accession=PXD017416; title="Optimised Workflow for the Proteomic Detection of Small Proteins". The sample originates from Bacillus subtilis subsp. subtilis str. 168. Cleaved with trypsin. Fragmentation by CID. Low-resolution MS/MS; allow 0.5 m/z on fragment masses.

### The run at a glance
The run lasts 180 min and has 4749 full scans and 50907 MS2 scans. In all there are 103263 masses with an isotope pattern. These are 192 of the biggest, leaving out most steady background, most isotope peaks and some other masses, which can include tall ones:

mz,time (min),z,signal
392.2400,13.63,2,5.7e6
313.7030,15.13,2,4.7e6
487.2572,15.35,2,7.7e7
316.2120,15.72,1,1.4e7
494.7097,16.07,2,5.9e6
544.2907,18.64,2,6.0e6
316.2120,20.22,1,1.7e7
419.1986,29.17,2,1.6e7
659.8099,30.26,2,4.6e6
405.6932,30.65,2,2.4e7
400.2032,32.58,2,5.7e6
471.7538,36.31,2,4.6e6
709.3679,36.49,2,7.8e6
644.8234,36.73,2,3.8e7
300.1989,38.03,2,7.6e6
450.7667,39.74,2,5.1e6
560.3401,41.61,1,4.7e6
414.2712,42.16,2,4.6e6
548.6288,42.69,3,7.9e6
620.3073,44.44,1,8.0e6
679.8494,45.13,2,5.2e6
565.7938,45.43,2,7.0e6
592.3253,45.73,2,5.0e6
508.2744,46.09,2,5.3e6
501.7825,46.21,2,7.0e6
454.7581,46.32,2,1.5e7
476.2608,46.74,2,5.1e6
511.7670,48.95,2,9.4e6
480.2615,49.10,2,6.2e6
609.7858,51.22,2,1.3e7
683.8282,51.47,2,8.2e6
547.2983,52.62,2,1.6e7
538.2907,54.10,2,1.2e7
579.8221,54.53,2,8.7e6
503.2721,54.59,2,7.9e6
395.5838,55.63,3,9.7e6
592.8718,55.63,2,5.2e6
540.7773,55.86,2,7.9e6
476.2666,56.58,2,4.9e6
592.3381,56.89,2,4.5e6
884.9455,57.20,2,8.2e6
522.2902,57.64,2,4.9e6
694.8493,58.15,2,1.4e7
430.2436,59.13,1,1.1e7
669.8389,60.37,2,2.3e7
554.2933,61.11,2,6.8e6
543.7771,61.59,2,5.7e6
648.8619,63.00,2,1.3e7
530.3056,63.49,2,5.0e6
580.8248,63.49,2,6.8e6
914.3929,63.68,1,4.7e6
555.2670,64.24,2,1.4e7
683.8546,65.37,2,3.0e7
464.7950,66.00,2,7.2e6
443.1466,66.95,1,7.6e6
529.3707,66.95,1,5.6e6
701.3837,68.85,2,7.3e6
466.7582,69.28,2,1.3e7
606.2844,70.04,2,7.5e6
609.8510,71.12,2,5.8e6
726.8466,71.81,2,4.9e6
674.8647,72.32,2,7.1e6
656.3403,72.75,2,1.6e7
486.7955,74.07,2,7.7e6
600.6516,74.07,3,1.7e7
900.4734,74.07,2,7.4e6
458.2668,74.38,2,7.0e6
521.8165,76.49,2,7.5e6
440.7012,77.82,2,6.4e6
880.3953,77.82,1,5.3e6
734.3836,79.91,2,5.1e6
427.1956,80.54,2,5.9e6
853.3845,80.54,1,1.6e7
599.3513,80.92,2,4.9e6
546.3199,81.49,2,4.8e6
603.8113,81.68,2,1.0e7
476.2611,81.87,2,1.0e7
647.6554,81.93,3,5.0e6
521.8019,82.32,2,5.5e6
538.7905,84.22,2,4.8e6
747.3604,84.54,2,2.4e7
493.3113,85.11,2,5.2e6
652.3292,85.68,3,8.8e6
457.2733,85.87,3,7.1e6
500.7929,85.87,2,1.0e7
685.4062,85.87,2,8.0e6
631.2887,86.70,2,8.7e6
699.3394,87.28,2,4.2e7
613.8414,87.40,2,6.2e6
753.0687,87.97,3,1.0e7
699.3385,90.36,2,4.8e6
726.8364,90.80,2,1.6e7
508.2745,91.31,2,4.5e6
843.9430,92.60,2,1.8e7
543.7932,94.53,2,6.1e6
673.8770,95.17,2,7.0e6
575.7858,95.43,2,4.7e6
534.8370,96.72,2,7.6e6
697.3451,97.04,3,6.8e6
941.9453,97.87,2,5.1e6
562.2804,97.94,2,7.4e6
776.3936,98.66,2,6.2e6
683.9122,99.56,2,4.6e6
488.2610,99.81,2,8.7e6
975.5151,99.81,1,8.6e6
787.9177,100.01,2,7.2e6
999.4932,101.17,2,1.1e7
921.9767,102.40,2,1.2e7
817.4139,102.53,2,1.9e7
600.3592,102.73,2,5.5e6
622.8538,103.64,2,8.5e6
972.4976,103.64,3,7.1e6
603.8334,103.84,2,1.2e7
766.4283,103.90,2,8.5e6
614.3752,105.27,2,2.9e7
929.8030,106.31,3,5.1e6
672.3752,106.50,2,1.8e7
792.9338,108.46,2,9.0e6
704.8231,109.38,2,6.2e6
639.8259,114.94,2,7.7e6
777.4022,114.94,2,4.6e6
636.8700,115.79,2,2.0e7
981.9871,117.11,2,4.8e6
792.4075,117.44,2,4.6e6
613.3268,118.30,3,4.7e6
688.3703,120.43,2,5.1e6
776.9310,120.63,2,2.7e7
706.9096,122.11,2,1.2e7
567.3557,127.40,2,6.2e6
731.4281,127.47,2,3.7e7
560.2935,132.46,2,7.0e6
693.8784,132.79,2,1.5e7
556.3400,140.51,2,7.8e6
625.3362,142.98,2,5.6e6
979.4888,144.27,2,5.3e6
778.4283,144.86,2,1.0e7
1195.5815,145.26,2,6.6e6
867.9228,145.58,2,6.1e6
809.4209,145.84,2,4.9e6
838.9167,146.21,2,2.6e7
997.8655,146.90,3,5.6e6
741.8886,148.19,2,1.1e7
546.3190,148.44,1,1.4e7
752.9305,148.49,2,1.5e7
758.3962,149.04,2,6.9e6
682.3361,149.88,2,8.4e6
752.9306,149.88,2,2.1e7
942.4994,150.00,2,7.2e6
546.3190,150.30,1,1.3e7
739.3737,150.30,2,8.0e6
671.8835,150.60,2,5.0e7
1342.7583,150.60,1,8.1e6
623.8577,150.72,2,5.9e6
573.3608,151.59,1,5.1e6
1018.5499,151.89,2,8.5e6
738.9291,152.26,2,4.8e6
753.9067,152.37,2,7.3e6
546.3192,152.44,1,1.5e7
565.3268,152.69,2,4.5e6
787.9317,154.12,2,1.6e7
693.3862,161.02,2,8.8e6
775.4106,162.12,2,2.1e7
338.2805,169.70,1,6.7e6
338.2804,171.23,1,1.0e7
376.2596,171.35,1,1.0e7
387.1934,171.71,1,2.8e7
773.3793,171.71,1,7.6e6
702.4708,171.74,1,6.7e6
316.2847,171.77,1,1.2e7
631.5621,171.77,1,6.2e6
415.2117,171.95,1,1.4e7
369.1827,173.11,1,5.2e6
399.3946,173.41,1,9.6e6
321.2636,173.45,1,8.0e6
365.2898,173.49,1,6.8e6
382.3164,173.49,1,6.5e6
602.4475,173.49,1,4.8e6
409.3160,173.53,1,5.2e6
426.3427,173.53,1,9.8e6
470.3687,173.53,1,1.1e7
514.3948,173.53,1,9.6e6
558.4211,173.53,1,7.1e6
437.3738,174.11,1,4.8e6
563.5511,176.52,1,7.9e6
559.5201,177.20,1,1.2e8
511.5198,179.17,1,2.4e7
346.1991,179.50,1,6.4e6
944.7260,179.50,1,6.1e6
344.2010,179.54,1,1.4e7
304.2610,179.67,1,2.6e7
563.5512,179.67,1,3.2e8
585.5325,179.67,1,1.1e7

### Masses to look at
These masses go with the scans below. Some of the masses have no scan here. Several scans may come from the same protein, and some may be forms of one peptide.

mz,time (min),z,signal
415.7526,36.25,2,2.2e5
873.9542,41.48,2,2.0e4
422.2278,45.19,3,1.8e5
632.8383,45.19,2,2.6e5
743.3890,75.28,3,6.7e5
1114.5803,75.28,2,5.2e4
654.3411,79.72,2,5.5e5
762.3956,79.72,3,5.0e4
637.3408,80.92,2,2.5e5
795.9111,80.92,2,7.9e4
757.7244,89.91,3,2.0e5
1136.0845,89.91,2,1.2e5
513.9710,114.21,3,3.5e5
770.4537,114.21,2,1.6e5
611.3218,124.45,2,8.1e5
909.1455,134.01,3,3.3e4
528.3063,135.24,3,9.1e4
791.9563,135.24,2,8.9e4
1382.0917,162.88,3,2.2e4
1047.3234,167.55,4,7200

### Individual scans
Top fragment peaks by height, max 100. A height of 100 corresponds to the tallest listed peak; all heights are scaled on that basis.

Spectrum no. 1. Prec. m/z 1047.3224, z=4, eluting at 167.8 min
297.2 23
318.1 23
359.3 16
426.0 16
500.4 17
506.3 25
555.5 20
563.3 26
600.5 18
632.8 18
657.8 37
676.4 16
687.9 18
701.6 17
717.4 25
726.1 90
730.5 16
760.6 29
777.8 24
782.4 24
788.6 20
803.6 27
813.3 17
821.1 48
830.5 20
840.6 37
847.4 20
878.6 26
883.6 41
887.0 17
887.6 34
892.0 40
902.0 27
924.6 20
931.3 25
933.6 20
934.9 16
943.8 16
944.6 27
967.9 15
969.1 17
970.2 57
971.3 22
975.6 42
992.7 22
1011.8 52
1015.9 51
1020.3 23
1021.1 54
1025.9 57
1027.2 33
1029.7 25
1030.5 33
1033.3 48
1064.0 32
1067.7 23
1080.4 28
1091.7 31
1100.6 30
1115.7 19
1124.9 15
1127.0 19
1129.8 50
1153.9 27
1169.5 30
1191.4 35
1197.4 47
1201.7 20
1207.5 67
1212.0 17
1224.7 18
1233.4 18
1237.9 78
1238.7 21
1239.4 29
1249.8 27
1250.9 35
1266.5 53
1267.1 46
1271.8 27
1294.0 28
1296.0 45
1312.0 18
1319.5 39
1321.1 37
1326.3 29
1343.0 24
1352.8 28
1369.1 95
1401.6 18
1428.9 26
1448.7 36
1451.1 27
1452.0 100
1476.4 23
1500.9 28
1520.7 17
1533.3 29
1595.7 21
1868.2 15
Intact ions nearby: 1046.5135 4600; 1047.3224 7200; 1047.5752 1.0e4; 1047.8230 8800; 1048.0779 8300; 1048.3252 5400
Ranking: no reliable match

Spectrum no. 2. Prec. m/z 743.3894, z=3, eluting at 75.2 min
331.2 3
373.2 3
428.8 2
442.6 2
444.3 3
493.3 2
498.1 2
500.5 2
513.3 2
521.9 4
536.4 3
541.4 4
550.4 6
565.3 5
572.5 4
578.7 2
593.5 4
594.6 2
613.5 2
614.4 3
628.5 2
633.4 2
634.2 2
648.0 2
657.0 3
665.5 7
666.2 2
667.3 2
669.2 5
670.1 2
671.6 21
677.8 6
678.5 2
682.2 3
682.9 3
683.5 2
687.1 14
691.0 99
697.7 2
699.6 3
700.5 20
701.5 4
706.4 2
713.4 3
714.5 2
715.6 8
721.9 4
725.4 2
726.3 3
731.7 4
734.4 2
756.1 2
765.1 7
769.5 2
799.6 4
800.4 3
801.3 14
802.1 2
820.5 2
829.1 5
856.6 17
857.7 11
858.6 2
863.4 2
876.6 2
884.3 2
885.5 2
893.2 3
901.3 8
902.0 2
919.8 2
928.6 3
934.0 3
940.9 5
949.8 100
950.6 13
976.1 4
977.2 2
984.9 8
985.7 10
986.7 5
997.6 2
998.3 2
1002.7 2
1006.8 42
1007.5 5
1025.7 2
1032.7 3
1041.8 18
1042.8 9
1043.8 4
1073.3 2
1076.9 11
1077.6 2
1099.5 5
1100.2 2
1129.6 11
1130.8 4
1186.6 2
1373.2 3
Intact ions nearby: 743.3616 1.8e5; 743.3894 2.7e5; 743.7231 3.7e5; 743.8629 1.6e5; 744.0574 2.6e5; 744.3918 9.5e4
Ranking:
* SENPSITRDVSGEGVQQALLK - 99%
From: ATP-dependent Clp protease ATP-binding subunit ClpX (clpX, P50866)
Fragment ions: b3 at 331.2; y3 at 373.2; y4 at 444.3; y10^2+ at 521.9; b10^2+ at 550.4; y11^2+ at 565.3; y5 at 572.5; b6 at 628.5; y19^3+ at 671.6; y6-NH3 at 683.5; b13^2+ at 687.1; y6 at 700.5; y6 iso1 at 701.5; b14^2+ at 715.6; b15^2+ at 765.1; y7 at 799.6; y15^2+ at 801.3; b16^2+ at 829.1; y8 at 856.6; b18^2+ at 928.6; y18^2+ at 949.8; y9 at 985.7; y9 iso1 at 986.7; y19^2+ at 1006.8; b20^2+ at 1041.8; b10 at 1099.5; y11 at 1129.6; y11 iso1 at 1130.8; b11 at 1186.6

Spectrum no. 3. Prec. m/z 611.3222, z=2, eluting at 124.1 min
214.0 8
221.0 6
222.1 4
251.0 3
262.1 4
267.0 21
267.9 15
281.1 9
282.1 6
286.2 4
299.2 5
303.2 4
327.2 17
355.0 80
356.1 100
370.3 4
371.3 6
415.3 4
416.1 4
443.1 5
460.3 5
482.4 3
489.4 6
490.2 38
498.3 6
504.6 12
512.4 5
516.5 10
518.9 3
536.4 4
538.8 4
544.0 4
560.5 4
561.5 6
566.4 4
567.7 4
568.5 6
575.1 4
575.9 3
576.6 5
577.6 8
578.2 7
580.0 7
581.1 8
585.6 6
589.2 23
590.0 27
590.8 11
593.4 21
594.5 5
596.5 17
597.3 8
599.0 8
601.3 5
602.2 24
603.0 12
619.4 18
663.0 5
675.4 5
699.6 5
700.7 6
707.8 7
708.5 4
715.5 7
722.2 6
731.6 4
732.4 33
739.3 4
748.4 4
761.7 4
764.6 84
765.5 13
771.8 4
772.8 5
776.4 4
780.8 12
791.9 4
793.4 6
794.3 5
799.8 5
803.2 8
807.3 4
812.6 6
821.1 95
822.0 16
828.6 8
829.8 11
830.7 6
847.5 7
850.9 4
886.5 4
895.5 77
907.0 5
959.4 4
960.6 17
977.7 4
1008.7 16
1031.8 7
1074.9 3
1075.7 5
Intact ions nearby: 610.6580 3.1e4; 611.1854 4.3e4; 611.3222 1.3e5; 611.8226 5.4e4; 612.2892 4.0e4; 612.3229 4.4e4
Ranking:
* [Carbamyl]-GIIYIDEIDK - 85%
* anything else - 15%
From: ATP-dependent Clp protease ATP-binding subunit ClpX (clpX, P50866)
Fragment ions: b2 at 214.0; y2 at 262.1; a3 at 299.2; b3 at 327.2; b4 at 490.2; y5-H2O at 601.3; y5 at 619.4; y6 at 732.4; b7 at 847.5; y7 at 895.5; b8 at 960.6; y8 at 1008.7; b9 at 1075.7

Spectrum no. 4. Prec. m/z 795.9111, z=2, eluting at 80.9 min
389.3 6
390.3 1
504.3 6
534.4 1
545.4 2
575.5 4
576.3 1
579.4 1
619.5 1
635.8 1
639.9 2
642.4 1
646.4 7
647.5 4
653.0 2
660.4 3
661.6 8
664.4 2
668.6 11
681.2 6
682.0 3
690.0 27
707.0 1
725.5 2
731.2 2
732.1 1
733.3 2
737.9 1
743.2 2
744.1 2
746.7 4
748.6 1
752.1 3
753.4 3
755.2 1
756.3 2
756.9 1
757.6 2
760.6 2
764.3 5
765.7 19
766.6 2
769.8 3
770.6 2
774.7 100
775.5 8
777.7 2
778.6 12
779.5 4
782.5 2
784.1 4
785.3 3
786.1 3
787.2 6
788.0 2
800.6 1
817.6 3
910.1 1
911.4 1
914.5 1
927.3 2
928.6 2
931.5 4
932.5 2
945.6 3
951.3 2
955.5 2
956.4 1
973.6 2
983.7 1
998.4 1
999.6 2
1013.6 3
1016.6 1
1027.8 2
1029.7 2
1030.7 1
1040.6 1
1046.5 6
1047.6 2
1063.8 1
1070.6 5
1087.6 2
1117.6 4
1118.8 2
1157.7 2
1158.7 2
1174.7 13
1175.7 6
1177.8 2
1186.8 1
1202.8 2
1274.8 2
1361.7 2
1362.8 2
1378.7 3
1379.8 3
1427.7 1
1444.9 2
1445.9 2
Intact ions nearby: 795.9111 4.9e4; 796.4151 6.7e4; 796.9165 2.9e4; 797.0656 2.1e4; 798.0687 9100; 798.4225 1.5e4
Ranking:
* VIGFGADNK[Carbamyl]AADLEK - 90%
From: ATP-dependent Clp protease ATP-binding subunit ClpX (clpX, P50866)
Fragment ions: y4 at 504.3; y5 at 575.5; y5 iso1 at 576.3; y6 at 646.4; y6 iso1 at 647.5; b7 at 660.4; y13^2+ at 690.0; b8 at 774.7; y7 at 817.6; b9-NH3 at 928.6; y8 at 931.5; y8 iso1 at 932.5; b9 at 945.6; y9 at 1046.5; y9 iso1 at 1047.6; b11-NH3 at 1070.6; b11 at 1087.6; y10 at 1117.6; y10 iso1 at 1118.8; y11-NH3 at 1157.7; y11-NH3 iso1 at 1158.7; y11 at 1174.7; y11 iso1 at 1175.7; y13-NH3 at 1361.7; y13-NH3 iso1 at 1362.8; y13 at 1378.7

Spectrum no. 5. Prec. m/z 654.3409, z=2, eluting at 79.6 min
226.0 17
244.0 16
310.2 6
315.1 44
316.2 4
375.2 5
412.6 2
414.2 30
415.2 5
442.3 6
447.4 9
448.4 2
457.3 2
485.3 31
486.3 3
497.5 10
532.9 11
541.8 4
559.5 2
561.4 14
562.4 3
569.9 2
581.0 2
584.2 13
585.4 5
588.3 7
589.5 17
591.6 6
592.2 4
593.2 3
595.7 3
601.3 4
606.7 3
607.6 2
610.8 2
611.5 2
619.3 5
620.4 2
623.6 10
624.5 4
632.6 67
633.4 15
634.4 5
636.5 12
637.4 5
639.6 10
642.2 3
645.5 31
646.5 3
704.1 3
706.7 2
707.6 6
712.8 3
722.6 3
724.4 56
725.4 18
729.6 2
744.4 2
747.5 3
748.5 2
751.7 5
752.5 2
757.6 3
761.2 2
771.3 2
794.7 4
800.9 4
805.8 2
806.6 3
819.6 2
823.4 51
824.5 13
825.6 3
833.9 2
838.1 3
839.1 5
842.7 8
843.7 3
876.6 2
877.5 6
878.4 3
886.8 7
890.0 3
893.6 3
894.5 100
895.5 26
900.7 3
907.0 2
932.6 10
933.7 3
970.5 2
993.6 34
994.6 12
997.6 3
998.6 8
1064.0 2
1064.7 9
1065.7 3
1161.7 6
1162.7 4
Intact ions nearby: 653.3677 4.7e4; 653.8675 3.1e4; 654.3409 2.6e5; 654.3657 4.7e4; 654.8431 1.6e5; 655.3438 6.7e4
Ranking:
* [Carbamyl]-SLAVAVYNHYK - 90%
From: ATP-dependent Clp protease ATP-binding subunit ClpX (clpX, P50866)
Fragment ions: b2-H2O at 226.0; b2 at 244.0; y2 at 310.2; b3 at 315.1; b4 at 414.2; b4 iso1 at 415.2; y3 at 447.4; y3 iso1 at 448.4; b5 at 485.3; b5 iso1 at 486.3; y8^2+ at 497.5; y9^2+ at 532.9; y4 at 561.4; y4 iso1 at 562.4; b6 at 584.2; b6 iso1 at 585.4; y10^2+ at 589.5; parent-H2O^2+ at 645.5; y5 at 724.4; y5 iso1 at 725.4; b7 at 747.5; y6 at 823.4; y6 iso1 at 824.5; y7-NH3 at 877.5; y7-NH3 iso1 at 878.4; y7 at 894.5; y7 iso1 at 895.5; a9 at 970.5; y8 at 993.6; y8 iso1 at 994.6; b9 at 998.6; y9 at 1064.7; y9 iso1 at 1065.7; b10 at 1161.7; b10 iso1 at 1162.7

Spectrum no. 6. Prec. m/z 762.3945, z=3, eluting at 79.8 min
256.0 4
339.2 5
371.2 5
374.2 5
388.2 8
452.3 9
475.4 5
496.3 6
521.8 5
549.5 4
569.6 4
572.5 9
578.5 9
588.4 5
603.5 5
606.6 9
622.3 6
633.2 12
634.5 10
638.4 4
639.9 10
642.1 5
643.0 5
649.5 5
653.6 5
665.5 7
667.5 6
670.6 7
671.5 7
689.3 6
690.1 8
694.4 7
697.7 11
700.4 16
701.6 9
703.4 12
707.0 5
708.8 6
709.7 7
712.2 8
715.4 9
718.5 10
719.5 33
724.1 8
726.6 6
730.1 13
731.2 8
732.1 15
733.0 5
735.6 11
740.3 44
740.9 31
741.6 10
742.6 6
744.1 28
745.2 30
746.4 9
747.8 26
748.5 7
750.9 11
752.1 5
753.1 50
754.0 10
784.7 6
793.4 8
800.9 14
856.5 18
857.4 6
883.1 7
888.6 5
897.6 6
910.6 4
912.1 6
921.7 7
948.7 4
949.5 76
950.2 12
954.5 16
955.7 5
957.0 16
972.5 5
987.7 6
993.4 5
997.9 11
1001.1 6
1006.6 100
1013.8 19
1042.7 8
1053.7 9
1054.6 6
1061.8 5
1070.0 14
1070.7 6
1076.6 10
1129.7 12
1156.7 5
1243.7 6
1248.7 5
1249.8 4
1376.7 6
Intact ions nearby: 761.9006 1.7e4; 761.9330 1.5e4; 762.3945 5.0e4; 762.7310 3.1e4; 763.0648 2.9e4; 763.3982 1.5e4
Compared with scan 2, this peptide measures about 57.02 Da heavier. Recurring here: that scan's y5, y6, y8, y10^2+, y11, y15^2+, y18^2+ and y19^2+. Shifted by that mass, divided by the ion's charge: scan 2's b3 to 388.2, b10 to 1156.7, b11 to 1243.7, b13^2+ to 715.4, b14^2+ to 744.1.
Ranking:
* [Carbamidomethyl]-SENPSITRDVSGEGVQQALLK - 60%
* SE[Carbamidomethyl]NPSITRDVSGEGVQQALLK - 15%
* anything else - 25%
From: ATP-dependent Clp protease ATP-binding subunit ClpX (clpX, P50866), if the peptide is right
Fragment ions (top candidate): b3-NH3 at 371.2; b3 at 388.2; y10^2+ at 521.8; y5 at 572.5; b11^2+ at 622.3; y6 at 700.4; y6 iso1 at 701.6; b13^2+ at 715.4; y14-H2O^2+ at 741.6; b14^2+ at 744.1; y14^2+ at 750.9; b15^2+ at 793.4; y15^2+ at 800.9; y8 at 856.5; y18^2+ at 949.5; b18^2+ at 957.0; y19^2+ at 1006.6; b19^2+ at 1013.8; y10 at 1042.7; b20^2+ at 1070.0; y11 at 1129.7; b10 at 1156.7; b11 at 1243.7

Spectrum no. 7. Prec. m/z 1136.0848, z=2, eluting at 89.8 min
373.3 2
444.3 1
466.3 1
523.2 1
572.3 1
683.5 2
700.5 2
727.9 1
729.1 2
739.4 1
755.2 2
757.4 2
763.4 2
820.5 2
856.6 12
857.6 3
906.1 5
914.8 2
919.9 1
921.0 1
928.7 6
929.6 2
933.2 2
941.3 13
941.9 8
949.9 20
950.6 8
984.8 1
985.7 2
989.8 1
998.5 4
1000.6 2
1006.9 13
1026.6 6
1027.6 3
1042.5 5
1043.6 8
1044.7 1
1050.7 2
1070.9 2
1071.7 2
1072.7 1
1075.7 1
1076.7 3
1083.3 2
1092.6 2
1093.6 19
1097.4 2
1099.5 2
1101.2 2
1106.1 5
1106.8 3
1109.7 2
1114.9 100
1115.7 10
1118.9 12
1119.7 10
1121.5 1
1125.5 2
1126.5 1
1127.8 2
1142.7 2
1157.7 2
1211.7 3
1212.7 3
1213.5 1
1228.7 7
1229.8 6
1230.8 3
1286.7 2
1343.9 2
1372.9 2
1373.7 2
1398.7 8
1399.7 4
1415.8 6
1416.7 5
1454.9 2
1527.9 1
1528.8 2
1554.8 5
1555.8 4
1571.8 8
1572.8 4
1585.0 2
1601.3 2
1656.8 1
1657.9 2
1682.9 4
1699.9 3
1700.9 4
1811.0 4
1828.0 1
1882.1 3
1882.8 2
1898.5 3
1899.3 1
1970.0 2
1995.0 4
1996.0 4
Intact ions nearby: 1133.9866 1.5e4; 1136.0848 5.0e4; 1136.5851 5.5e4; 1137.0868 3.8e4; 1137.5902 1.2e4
Relative to scan 2, this peptide measures about 43.01 Da heavier. The peaks in common include that scan's y8 and y18^2+. Shifted by that mass: that scan's b10 to 1142.7.
Ranking:
* [Carbamyl]-SENPSITRDVSGEGVQQALLK - 80%
* anything else - 20%
From: ATP-dependent Clp protease ATP-binding subunit ClpX (clpX, P50866), if the peptide is right
Fragment ions: y8 at 856.6; b8 at 928.7; b8 iso1 at 929.6; y18^2+ at 949.9; y19^2+ or b19^2+ at 1006.9; b9-NH3 at 1026.6; b9-NH3 iso1 at 1027.6; b9 at 1043.6; b9 iso1 at 1044.7; b10 at 1142.7; b11-NH3 at 1212.7; b11-NH3 iso1 at 1213.5; y12 at 1228.7; b12 at 1286.7; y13 at 1343.9; b13-NH3 at 1398.7; b13-NH3 iso1 at 1399.7; b13 at 1415.8; b13 iso1 at 1416.7; b15-NH3 at 1554.8; b15-NH3 iso1 at 1555.8; b15 at 1571.8; b15 iso1 at 1572.8; b16-NH3 at 1682.9; b16 at 1699.9; b16 iso1 at 1700.9; b17-NH3 at 1811.0; b18-NH3 at 1882.1

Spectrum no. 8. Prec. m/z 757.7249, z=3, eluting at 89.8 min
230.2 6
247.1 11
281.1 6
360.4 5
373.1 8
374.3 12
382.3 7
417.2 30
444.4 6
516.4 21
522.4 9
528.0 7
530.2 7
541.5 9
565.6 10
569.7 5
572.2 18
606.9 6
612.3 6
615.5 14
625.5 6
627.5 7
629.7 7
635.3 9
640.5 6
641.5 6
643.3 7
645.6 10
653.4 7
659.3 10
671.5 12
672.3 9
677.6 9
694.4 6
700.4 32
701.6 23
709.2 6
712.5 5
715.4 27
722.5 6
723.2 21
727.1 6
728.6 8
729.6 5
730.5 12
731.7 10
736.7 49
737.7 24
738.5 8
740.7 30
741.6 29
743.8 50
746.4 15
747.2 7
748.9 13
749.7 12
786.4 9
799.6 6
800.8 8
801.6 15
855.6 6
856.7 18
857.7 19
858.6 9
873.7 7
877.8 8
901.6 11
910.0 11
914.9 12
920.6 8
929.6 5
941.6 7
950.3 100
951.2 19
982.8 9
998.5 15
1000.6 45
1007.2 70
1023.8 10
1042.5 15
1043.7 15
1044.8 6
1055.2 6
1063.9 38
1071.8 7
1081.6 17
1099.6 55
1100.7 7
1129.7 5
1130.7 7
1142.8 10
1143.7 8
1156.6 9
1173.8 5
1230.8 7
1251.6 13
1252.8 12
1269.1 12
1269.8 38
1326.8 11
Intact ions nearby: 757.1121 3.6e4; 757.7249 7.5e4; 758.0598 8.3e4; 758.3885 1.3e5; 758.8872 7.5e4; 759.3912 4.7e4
Compared with scan 2, this peptide measures about 43.01 Da heavier. The peaks in common include that scan's y3, y4, y6, y7, y11, y11^2+ and y15^2+. Moved by the same mass, divided by the ion's charge: that scan's b3 to 374.3, b14^2+ to 736.7, b15^2+ to 786.4.
Ranking:
* [Carbamyl]-SENPSITRDVSGEGVQQALLK - 80%
* anything else - 20%
From: ATP-dependent Clp protease ATP-binding subunit ClpX (clpX, P50866), if the peptide is right
Fragment ions: y3 at 373.1; b3 at 374.3; y4 at 444.4; y11^2+ at 565.6; y19^3+ or b6 at 671.5; y6 at 700.4; b14^2+ at 736.7; b15^2+ at 786.4; y7 at 799.6; y15^2+ at 800.8; y16^2+ at 857.7; y10 at 1042.5; y11 at 1129.7

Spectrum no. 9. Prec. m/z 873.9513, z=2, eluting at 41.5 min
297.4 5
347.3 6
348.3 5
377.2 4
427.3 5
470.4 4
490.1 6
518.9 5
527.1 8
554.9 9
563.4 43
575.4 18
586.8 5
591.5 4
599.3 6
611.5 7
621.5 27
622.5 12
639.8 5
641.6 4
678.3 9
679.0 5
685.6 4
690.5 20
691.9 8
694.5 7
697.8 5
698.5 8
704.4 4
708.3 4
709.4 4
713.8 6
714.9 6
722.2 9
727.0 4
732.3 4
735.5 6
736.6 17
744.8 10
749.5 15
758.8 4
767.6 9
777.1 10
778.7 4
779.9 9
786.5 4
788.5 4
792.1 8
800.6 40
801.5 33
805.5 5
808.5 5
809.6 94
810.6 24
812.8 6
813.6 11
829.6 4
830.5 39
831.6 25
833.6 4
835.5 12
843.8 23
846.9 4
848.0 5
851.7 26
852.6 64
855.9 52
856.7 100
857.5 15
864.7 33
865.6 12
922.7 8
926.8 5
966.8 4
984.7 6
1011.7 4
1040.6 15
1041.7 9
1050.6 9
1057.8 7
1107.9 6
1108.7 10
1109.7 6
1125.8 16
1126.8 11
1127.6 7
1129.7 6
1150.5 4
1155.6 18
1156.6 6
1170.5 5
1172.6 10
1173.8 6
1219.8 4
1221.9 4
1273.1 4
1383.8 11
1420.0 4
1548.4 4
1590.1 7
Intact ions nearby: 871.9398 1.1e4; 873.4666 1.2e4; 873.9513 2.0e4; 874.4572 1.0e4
Ranking:
* [Carbamyl]-RINSNSKVDDVELSK - 20%
* RINSNSK[Carbamyl]VDDVELSK - 5%
* anything else - 75%
From: ATP-dependent Clp protease ATP-binding subunit ClpX (clpX, P50866), if the peptide is right
Fragment ions (top candidate): y3 at 347.3; b3 at 427.3; y5 at 575.4; b5-NH3 at 611.5; y6 at 690.5; b6-NH3 at 698.5; y7-NH3 at 788.5; y7 at 805.5; b7 at 843.8; parent-H2O^2+ at 864.7; b9-NH3 at 1040.6; b9-NH3 iso1 at 1041.7; b9 at 1057.8; b10-NH3 at 1155.6; b10-NH3 iso1 at 1156.6; b10 at 1172.6; b12-NH3 at 1383.8

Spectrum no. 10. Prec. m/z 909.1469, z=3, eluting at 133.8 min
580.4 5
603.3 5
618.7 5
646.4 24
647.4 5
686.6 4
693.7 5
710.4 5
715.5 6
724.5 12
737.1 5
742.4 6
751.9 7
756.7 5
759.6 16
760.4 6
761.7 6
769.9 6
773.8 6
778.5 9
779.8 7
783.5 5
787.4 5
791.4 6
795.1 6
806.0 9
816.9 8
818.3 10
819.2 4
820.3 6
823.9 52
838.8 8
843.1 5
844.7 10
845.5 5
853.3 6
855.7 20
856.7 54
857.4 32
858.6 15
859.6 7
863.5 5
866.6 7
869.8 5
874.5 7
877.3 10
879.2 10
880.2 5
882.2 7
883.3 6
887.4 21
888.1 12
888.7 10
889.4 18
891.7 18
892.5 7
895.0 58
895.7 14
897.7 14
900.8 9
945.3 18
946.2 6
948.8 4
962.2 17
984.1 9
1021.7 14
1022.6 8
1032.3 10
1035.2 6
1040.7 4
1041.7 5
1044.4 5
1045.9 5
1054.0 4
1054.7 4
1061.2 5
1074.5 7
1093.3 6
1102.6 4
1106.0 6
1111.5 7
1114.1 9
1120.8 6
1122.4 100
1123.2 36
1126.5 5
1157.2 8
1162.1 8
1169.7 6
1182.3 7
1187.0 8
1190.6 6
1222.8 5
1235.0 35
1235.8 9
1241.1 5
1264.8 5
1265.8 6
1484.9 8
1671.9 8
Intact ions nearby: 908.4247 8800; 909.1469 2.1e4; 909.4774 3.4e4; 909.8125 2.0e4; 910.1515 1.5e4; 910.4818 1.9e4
Ranking:
* [Carbamyl]-DVPKPQEIREILNEYVIGQDQAK - 70%
* DVPK[Carbamyl]PQEIREILNEYVIGQDQAK - 5%
* anything else - 25%
From: ATP-dependent Clp protease ATP-binding subunit ClpX (clpX, P50866), if the peptide is right
Fragment ions (top candidate): b5 at 580.4; y6 at 646.4; y6 iso1 at 647.4; y7 at 759.6; y7 iso1 at 760.4; y21^3+ at 823.9; y22^3+ at 856.7; y15^2+ at 888.7; y16^2+ at 945.3; b16^2+ at 984.1; y9 at 1021.7; y9 iso1 at 1022.6; b17^2+ at 1040.7; y19^2+ at 1122.4; y21^2+ at 1235.0; y11 at 1264.8

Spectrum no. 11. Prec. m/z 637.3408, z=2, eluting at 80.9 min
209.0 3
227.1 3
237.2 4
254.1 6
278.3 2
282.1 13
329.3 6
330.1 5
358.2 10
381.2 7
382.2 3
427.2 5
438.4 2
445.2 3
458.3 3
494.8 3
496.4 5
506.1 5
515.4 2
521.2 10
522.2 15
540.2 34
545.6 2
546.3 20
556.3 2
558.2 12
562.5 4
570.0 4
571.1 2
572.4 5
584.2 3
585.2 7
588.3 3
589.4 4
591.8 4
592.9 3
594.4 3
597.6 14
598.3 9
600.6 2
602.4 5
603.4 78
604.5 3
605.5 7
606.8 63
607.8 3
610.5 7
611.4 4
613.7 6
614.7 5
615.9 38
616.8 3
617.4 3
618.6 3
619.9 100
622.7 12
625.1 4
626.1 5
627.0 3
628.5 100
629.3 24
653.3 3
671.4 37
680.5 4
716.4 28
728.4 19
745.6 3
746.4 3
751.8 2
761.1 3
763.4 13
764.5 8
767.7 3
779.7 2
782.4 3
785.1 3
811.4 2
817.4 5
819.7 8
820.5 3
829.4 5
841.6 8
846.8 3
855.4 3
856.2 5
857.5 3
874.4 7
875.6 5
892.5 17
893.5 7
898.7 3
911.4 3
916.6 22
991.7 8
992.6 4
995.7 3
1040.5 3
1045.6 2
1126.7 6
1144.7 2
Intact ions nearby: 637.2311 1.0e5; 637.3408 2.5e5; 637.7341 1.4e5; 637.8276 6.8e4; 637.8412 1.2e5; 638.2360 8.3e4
Ranking:
* [Carbamyl]-SNISLIGPTGSGK - 90%
From: ATP-dependent Clp protease ATP-binding subunit ClpX (clpX, P50866)
Fragment ions: b2-H2O at 227.1; b3 at 358.2; b4-H2O at 427.2; b4 at 445.2; b5-H2O at 540.2; y6 at 546.3; b5 at 558.2; y7 at 603.4; y7 iso1 at 604.5; parent-H2O^2+ at 628.5; b6-H2O at 653.3; b6 at 671.4; y8 at 716.4; b7 at 728.4; y9 at 829.4; y10 at 916.6; y12-NH3 at 1126.7

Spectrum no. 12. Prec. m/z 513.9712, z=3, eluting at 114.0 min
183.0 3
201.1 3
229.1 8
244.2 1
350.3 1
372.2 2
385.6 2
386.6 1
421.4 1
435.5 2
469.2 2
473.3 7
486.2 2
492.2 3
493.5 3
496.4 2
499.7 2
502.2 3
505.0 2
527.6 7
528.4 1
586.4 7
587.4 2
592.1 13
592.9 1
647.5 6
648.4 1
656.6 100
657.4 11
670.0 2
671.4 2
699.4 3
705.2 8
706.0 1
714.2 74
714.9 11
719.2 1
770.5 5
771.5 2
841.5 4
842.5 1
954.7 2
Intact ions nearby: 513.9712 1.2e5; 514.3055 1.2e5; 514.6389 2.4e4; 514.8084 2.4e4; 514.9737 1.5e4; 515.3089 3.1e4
Ranking:
* LDEEALVAILTKPK - 99%
From: ATP-dependent Clp protease ATP-binding subunit ClpX (clpX, P50866)
Fragment ions: a2 at 201.1; b2 at 229.1; y8^2+ at 435.5; y4 at 473.3; y9^2+ at 492.2; y10^2+ at 527.6; y5 at 586.4; y5 iso1 at 587.4; y11^2+ at 592.1; y12-H2O^2+ at 647.5; y12^2+ at 656.6; y6 at 699.4; y13-H2O^2+ at 705.2; y13^2+ at 714.2; b8 at 841.5; b8 iso1 at 842.5; b9 at 954.7

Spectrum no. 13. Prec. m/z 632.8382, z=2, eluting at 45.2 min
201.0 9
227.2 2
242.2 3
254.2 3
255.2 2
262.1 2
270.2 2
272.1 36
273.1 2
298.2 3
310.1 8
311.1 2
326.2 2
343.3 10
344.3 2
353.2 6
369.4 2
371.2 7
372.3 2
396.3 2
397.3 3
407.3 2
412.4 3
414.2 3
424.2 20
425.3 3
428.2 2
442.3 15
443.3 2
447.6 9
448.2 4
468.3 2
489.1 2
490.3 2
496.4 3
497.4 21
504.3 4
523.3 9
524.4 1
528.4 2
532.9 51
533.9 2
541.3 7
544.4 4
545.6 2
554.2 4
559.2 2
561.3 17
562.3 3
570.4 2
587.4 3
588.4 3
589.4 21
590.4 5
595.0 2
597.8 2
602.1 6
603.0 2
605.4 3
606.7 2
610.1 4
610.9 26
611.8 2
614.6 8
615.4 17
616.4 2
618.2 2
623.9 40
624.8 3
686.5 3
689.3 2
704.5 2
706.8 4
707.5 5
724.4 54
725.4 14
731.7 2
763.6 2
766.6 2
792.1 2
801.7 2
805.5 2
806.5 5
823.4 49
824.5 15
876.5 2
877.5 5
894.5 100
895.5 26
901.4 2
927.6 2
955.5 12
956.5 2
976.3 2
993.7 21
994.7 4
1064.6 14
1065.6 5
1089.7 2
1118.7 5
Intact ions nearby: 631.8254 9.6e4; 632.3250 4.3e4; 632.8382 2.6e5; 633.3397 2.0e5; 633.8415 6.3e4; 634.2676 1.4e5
Against scan 5, the neutral mass is about 43.01 Da lighter. Recurring here: that scan's y5, y6, y7, y8, y8^2+, y9, y9^2+ and y10^2+. Moved by the same mass: scan 5's b2 to 201.0, b3 to 272.1, b4 to 371.2, b5 to 442.3, b6 to 541.3.
Ranking:
* SLAVAVYNHYK - 99%
From: ATP-dependent Clp protease ATP-binding subunit ClpX (clpX, P50866)
Fragment ions: b2 at 201.0; b3-H2O at 254.2; b3 at 272.1; y2 at 310.1; a4 at 343.3; b4-H2O at 353.2; b4 at 371.2; b4 iso1 at 372.3; b5-H2O at 424.2; b5-H2O iso1 at 425.3; b5 at 442.3; b5 iso1 at 443.3; y7^2+ or y3 at 447.6; y8^2+ at 497.4; b6-H2O at 523.3; b6-H2O iso1 at 524.4; y9^2+ at 532.9; b6 at 541.3; y4 at 561.3; y4 iso1 at 562.3; y10^2+ at 589.4; parent-H2O^2+ at 623.9; b7-H2O at 686.5; b7 at 704.5; y5 at 724.4; y5 iso1 at 725.4; y6-NH3 at 806.5; y6 at 823.4; y6 iso1 at 824.5; y7-NH3 at 877.5; y7 at 894.5; y7 iso1 at 895.5; b9 at 955.5; b9 iso1 at 956.5; y8 at 993.7; y8 iso1 at 994.7; y9 at 1064.6; y9 iso1 at 1065.6; b10 at 1118.7

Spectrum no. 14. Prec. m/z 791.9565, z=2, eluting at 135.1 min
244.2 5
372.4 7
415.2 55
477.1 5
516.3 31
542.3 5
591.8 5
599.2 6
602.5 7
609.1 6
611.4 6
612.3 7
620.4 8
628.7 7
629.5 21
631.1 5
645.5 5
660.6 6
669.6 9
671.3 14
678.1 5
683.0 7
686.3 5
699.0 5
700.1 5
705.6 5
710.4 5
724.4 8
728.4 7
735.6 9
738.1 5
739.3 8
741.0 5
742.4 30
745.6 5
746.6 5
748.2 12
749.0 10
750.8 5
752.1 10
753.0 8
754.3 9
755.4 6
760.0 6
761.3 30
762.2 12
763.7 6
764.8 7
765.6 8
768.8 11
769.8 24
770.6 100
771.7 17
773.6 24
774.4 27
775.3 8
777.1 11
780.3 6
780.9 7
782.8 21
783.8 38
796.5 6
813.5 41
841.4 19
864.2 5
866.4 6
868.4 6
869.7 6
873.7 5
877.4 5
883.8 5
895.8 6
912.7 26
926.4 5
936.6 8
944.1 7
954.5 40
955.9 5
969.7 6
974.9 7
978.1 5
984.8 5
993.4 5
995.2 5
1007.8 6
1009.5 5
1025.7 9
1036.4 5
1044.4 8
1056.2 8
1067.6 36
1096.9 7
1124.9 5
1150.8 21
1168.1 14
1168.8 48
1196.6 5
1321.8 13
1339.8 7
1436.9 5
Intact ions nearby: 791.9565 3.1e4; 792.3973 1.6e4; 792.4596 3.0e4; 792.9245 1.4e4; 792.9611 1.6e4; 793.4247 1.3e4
Against scan 12, this peptide measures about 43.01 Da heavier. Recurring here: scan 12's b8 and b9. Shifted by that mass, divided by the ion's charge: scan 12's y4 to 516.3, y5 to 629.5, y6 to 742.4, y13^2+ to 735.6.
Ranking:
* LDEEALVAILTK[Carbamyl]PK - 90%
From: ATP-dependent Clp protease ATP-binding subunit ClpX (clpX, P50866)
Fragment ions: y2 at 244.2; y3 at 415.2; y4 at 516.3; y5-H2O at 611.4; y5-NH3 at 612.3; y5 at 629.5; b6 at 671.3; y6-H2O at 724.4; y13^2+ at 735.6; y6 at 742.4; b7 at 770.6; b7 iso1 at 771.7; parent-H2O^2+ at 782.8; parent-NH3^2+ at 783.8; y7-NH3 at 796.5; y7 at 813.5; b8 at 841.4; y8 at 912.7; b9-H2O at 936.6; b9 at 954.5; y9 at 1025.7; b10 at 1067.6; b11-H2O at 1150.8; b11 at 1168.8; b12-H2O at 1321.8; b12 at 1339.8; b13 at 1436.9

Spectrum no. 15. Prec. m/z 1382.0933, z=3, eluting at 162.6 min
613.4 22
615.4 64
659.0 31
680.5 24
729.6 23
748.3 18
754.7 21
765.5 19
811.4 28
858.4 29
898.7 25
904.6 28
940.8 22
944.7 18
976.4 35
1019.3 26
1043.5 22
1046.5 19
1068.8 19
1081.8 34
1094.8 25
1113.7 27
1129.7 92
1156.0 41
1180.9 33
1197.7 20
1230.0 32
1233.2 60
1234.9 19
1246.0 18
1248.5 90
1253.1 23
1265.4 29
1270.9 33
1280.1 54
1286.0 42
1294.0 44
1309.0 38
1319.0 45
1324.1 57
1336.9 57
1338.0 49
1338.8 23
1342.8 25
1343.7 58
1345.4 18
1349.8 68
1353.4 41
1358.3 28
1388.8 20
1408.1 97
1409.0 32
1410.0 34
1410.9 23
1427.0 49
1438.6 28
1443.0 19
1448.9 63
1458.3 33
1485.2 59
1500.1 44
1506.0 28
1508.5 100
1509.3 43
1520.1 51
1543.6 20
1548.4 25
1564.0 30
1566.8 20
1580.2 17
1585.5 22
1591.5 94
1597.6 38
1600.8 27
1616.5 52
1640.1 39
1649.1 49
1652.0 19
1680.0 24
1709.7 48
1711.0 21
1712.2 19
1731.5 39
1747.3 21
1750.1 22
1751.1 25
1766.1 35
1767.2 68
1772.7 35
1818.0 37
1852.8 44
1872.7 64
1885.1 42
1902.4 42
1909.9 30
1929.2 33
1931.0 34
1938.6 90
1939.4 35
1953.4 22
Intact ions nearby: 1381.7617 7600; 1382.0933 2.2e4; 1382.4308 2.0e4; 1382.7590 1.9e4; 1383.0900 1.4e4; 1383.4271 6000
Ranking:
* TLLAQTLARILNVPFAIADATSLTEAGYVGEDVENILLK via the M+1 peak - 90%
From: ATP-dependent Clp protease ATP-binding subunit ClpX (clpX, P50866)
Fragment ions: y6 at 729.6; a9 at 940.8; b10 at 1081.8; y10 at 1129.7; b23^2+ at 1197.7; b24^2+ at 1248.5; b12 at 1309.0; b13 at 1408.1; b13 iso1 at 1409.0; y13 at 1448.9; y14 at 1520.1; y15 at 1649.1; y16 at 1750.1; y16 iso1 at 1751.1; b34^2+ at 1772.7

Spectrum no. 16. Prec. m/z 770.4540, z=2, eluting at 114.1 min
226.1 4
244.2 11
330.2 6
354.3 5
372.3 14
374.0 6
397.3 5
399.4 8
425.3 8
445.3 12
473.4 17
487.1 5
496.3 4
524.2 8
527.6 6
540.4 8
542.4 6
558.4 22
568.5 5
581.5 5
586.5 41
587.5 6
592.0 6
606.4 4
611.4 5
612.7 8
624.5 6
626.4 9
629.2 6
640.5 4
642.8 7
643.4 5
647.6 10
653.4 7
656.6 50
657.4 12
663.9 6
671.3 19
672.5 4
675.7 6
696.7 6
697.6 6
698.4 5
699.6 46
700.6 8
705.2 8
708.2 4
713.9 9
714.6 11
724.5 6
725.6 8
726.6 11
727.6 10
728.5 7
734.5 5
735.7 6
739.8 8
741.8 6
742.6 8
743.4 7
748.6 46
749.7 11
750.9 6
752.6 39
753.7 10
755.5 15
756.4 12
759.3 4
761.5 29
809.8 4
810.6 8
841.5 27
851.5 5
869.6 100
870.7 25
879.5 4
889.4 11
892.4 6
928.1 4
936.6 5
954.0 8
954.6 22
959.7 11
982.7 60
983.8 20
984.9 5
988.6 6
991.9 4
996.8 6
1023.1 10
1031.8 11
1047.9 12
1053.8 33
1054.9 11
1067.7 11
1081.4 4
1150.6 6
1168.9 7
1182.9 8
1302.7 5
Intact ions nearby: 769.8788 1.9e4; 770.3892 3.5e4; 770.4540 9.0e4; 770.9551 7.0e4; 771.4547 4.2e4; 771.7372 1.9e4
Same neutral mass as scan 12, at another charge and at about the same time. The peaks in common include that scan's b8, b9, y4, y5, y6, y11^2+, y12^2+ and y13^2+.
Ranking:
* LDEEALVAILTKPK - 99%
From: ATP-dependent Clp protease ATP-binding subunit ClpX (clpX, P50866)
Fragment ions: y2 at 244.2; a3 at 330.2; y3-H2O at 354.3; y3 at 372.3; y4 at 473.4; b5-H2O at 540.4; b5 at 558.4; y5-H2O at 568.5; y5 at 586.5; y5 iso1 at 587.5; y11^2+ at 592.0; a6 at 643.4; y12-H2O^2+ at 647.6; b6-H2O at 653.4; y12^2+ at 656.6; b6 at 671.3; b6 iso1 at 672.5; y6 at 699.6; y6 iso1 at 700.6; y13^2+ at 713.9; y7-H2O or b7-H2O at 752.6; parent-H2O^2+ at 761.5; b8 at 841.5; y8 at 869.6; y8 iso1 at 870.7; b9-H2O at 936.6; b9 at 954.6; y9 at 982.7; y9 iso1 at 983.8; y10 at 1053.8; y10 iso1 at 1054.9; b10 at 1067.7; b11 at 1168.9; y11 at 1182.9

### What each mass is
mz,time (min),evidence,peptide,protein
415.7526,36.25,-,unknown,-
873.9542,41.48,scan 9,[Carbamyl]-RINSNSKVDDVELSK (only a guess),"clpX, if the peptide is right"
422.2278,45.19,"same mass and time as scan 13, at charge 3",SLAVAVYNHYK,clpX
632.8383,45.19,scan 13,SLAVAVYNHYK,clpX
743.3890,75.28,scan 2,SENPSITRDVSGEGVQQALLK,clpX
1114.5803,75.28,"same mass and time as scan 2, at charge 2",SENPSITRDVSGEGVQQALLK,clpX
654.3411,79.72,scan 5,[Carbamyl]-SLAVAVYNHYK,clpX
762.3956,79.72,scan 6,[Carbamidomethyl]-SENPSITRDVSGEGVQQALLK (uncertain),"clpX, if the peptide is right"
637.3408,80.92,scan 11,[Carbamyl]-SNISLIGPTGSGK,clpX
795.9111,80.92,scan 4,VIGFGADNK[Carbamyl]AADLEK,clpX
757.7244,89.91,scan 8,[Carbamyl]-SENPSITRDVSGEGVQQALLK (uncertain),"clpX, if the peptide is right"
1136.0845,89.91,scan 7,[Carbamyl]-SENPSITRDVSGEGVQQALLK (uncertain),"clpX, if the peptide is right"
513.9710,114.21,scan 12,LDEEALVAILTKPK,clpX
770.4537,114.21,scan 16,LDEEALVAILTKPK,clpX
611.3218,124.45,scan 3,[Carbamyl]-GIIYIDEIDK,clpX
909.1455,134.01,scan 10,[Carbamyl]-DVPKPQEIREILNEYVIGQDQAK (uncertain),"clpX, if the peptide is right"
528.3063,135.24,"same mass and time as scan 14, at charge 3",LDEEALVAILTK[Carbamyl]PK,clpX
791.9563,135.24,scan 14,LDEEALVAILTK[Carbamyl]PK,clpX
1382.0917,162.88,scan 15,TLLAQTLARILNVPFAIADATSLTEAGYVGEDVENILLK via the M+1 peak,clpX
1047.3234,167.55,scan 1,unknown,-

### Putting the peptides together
- Scans 2, 3, 4, 5, 11, 12, 13, 14, 15 and 16: 7 peptides of ATP-dependent Clp protease ATP-binding subunit ClpX (clpX, P50866). These scans cover residues 84-94, 110-161, 176-185, 190-210, 263-277 and 311-324 of its 420 residues. Scans 6, 7, 8, 9 and 10 may belong here too.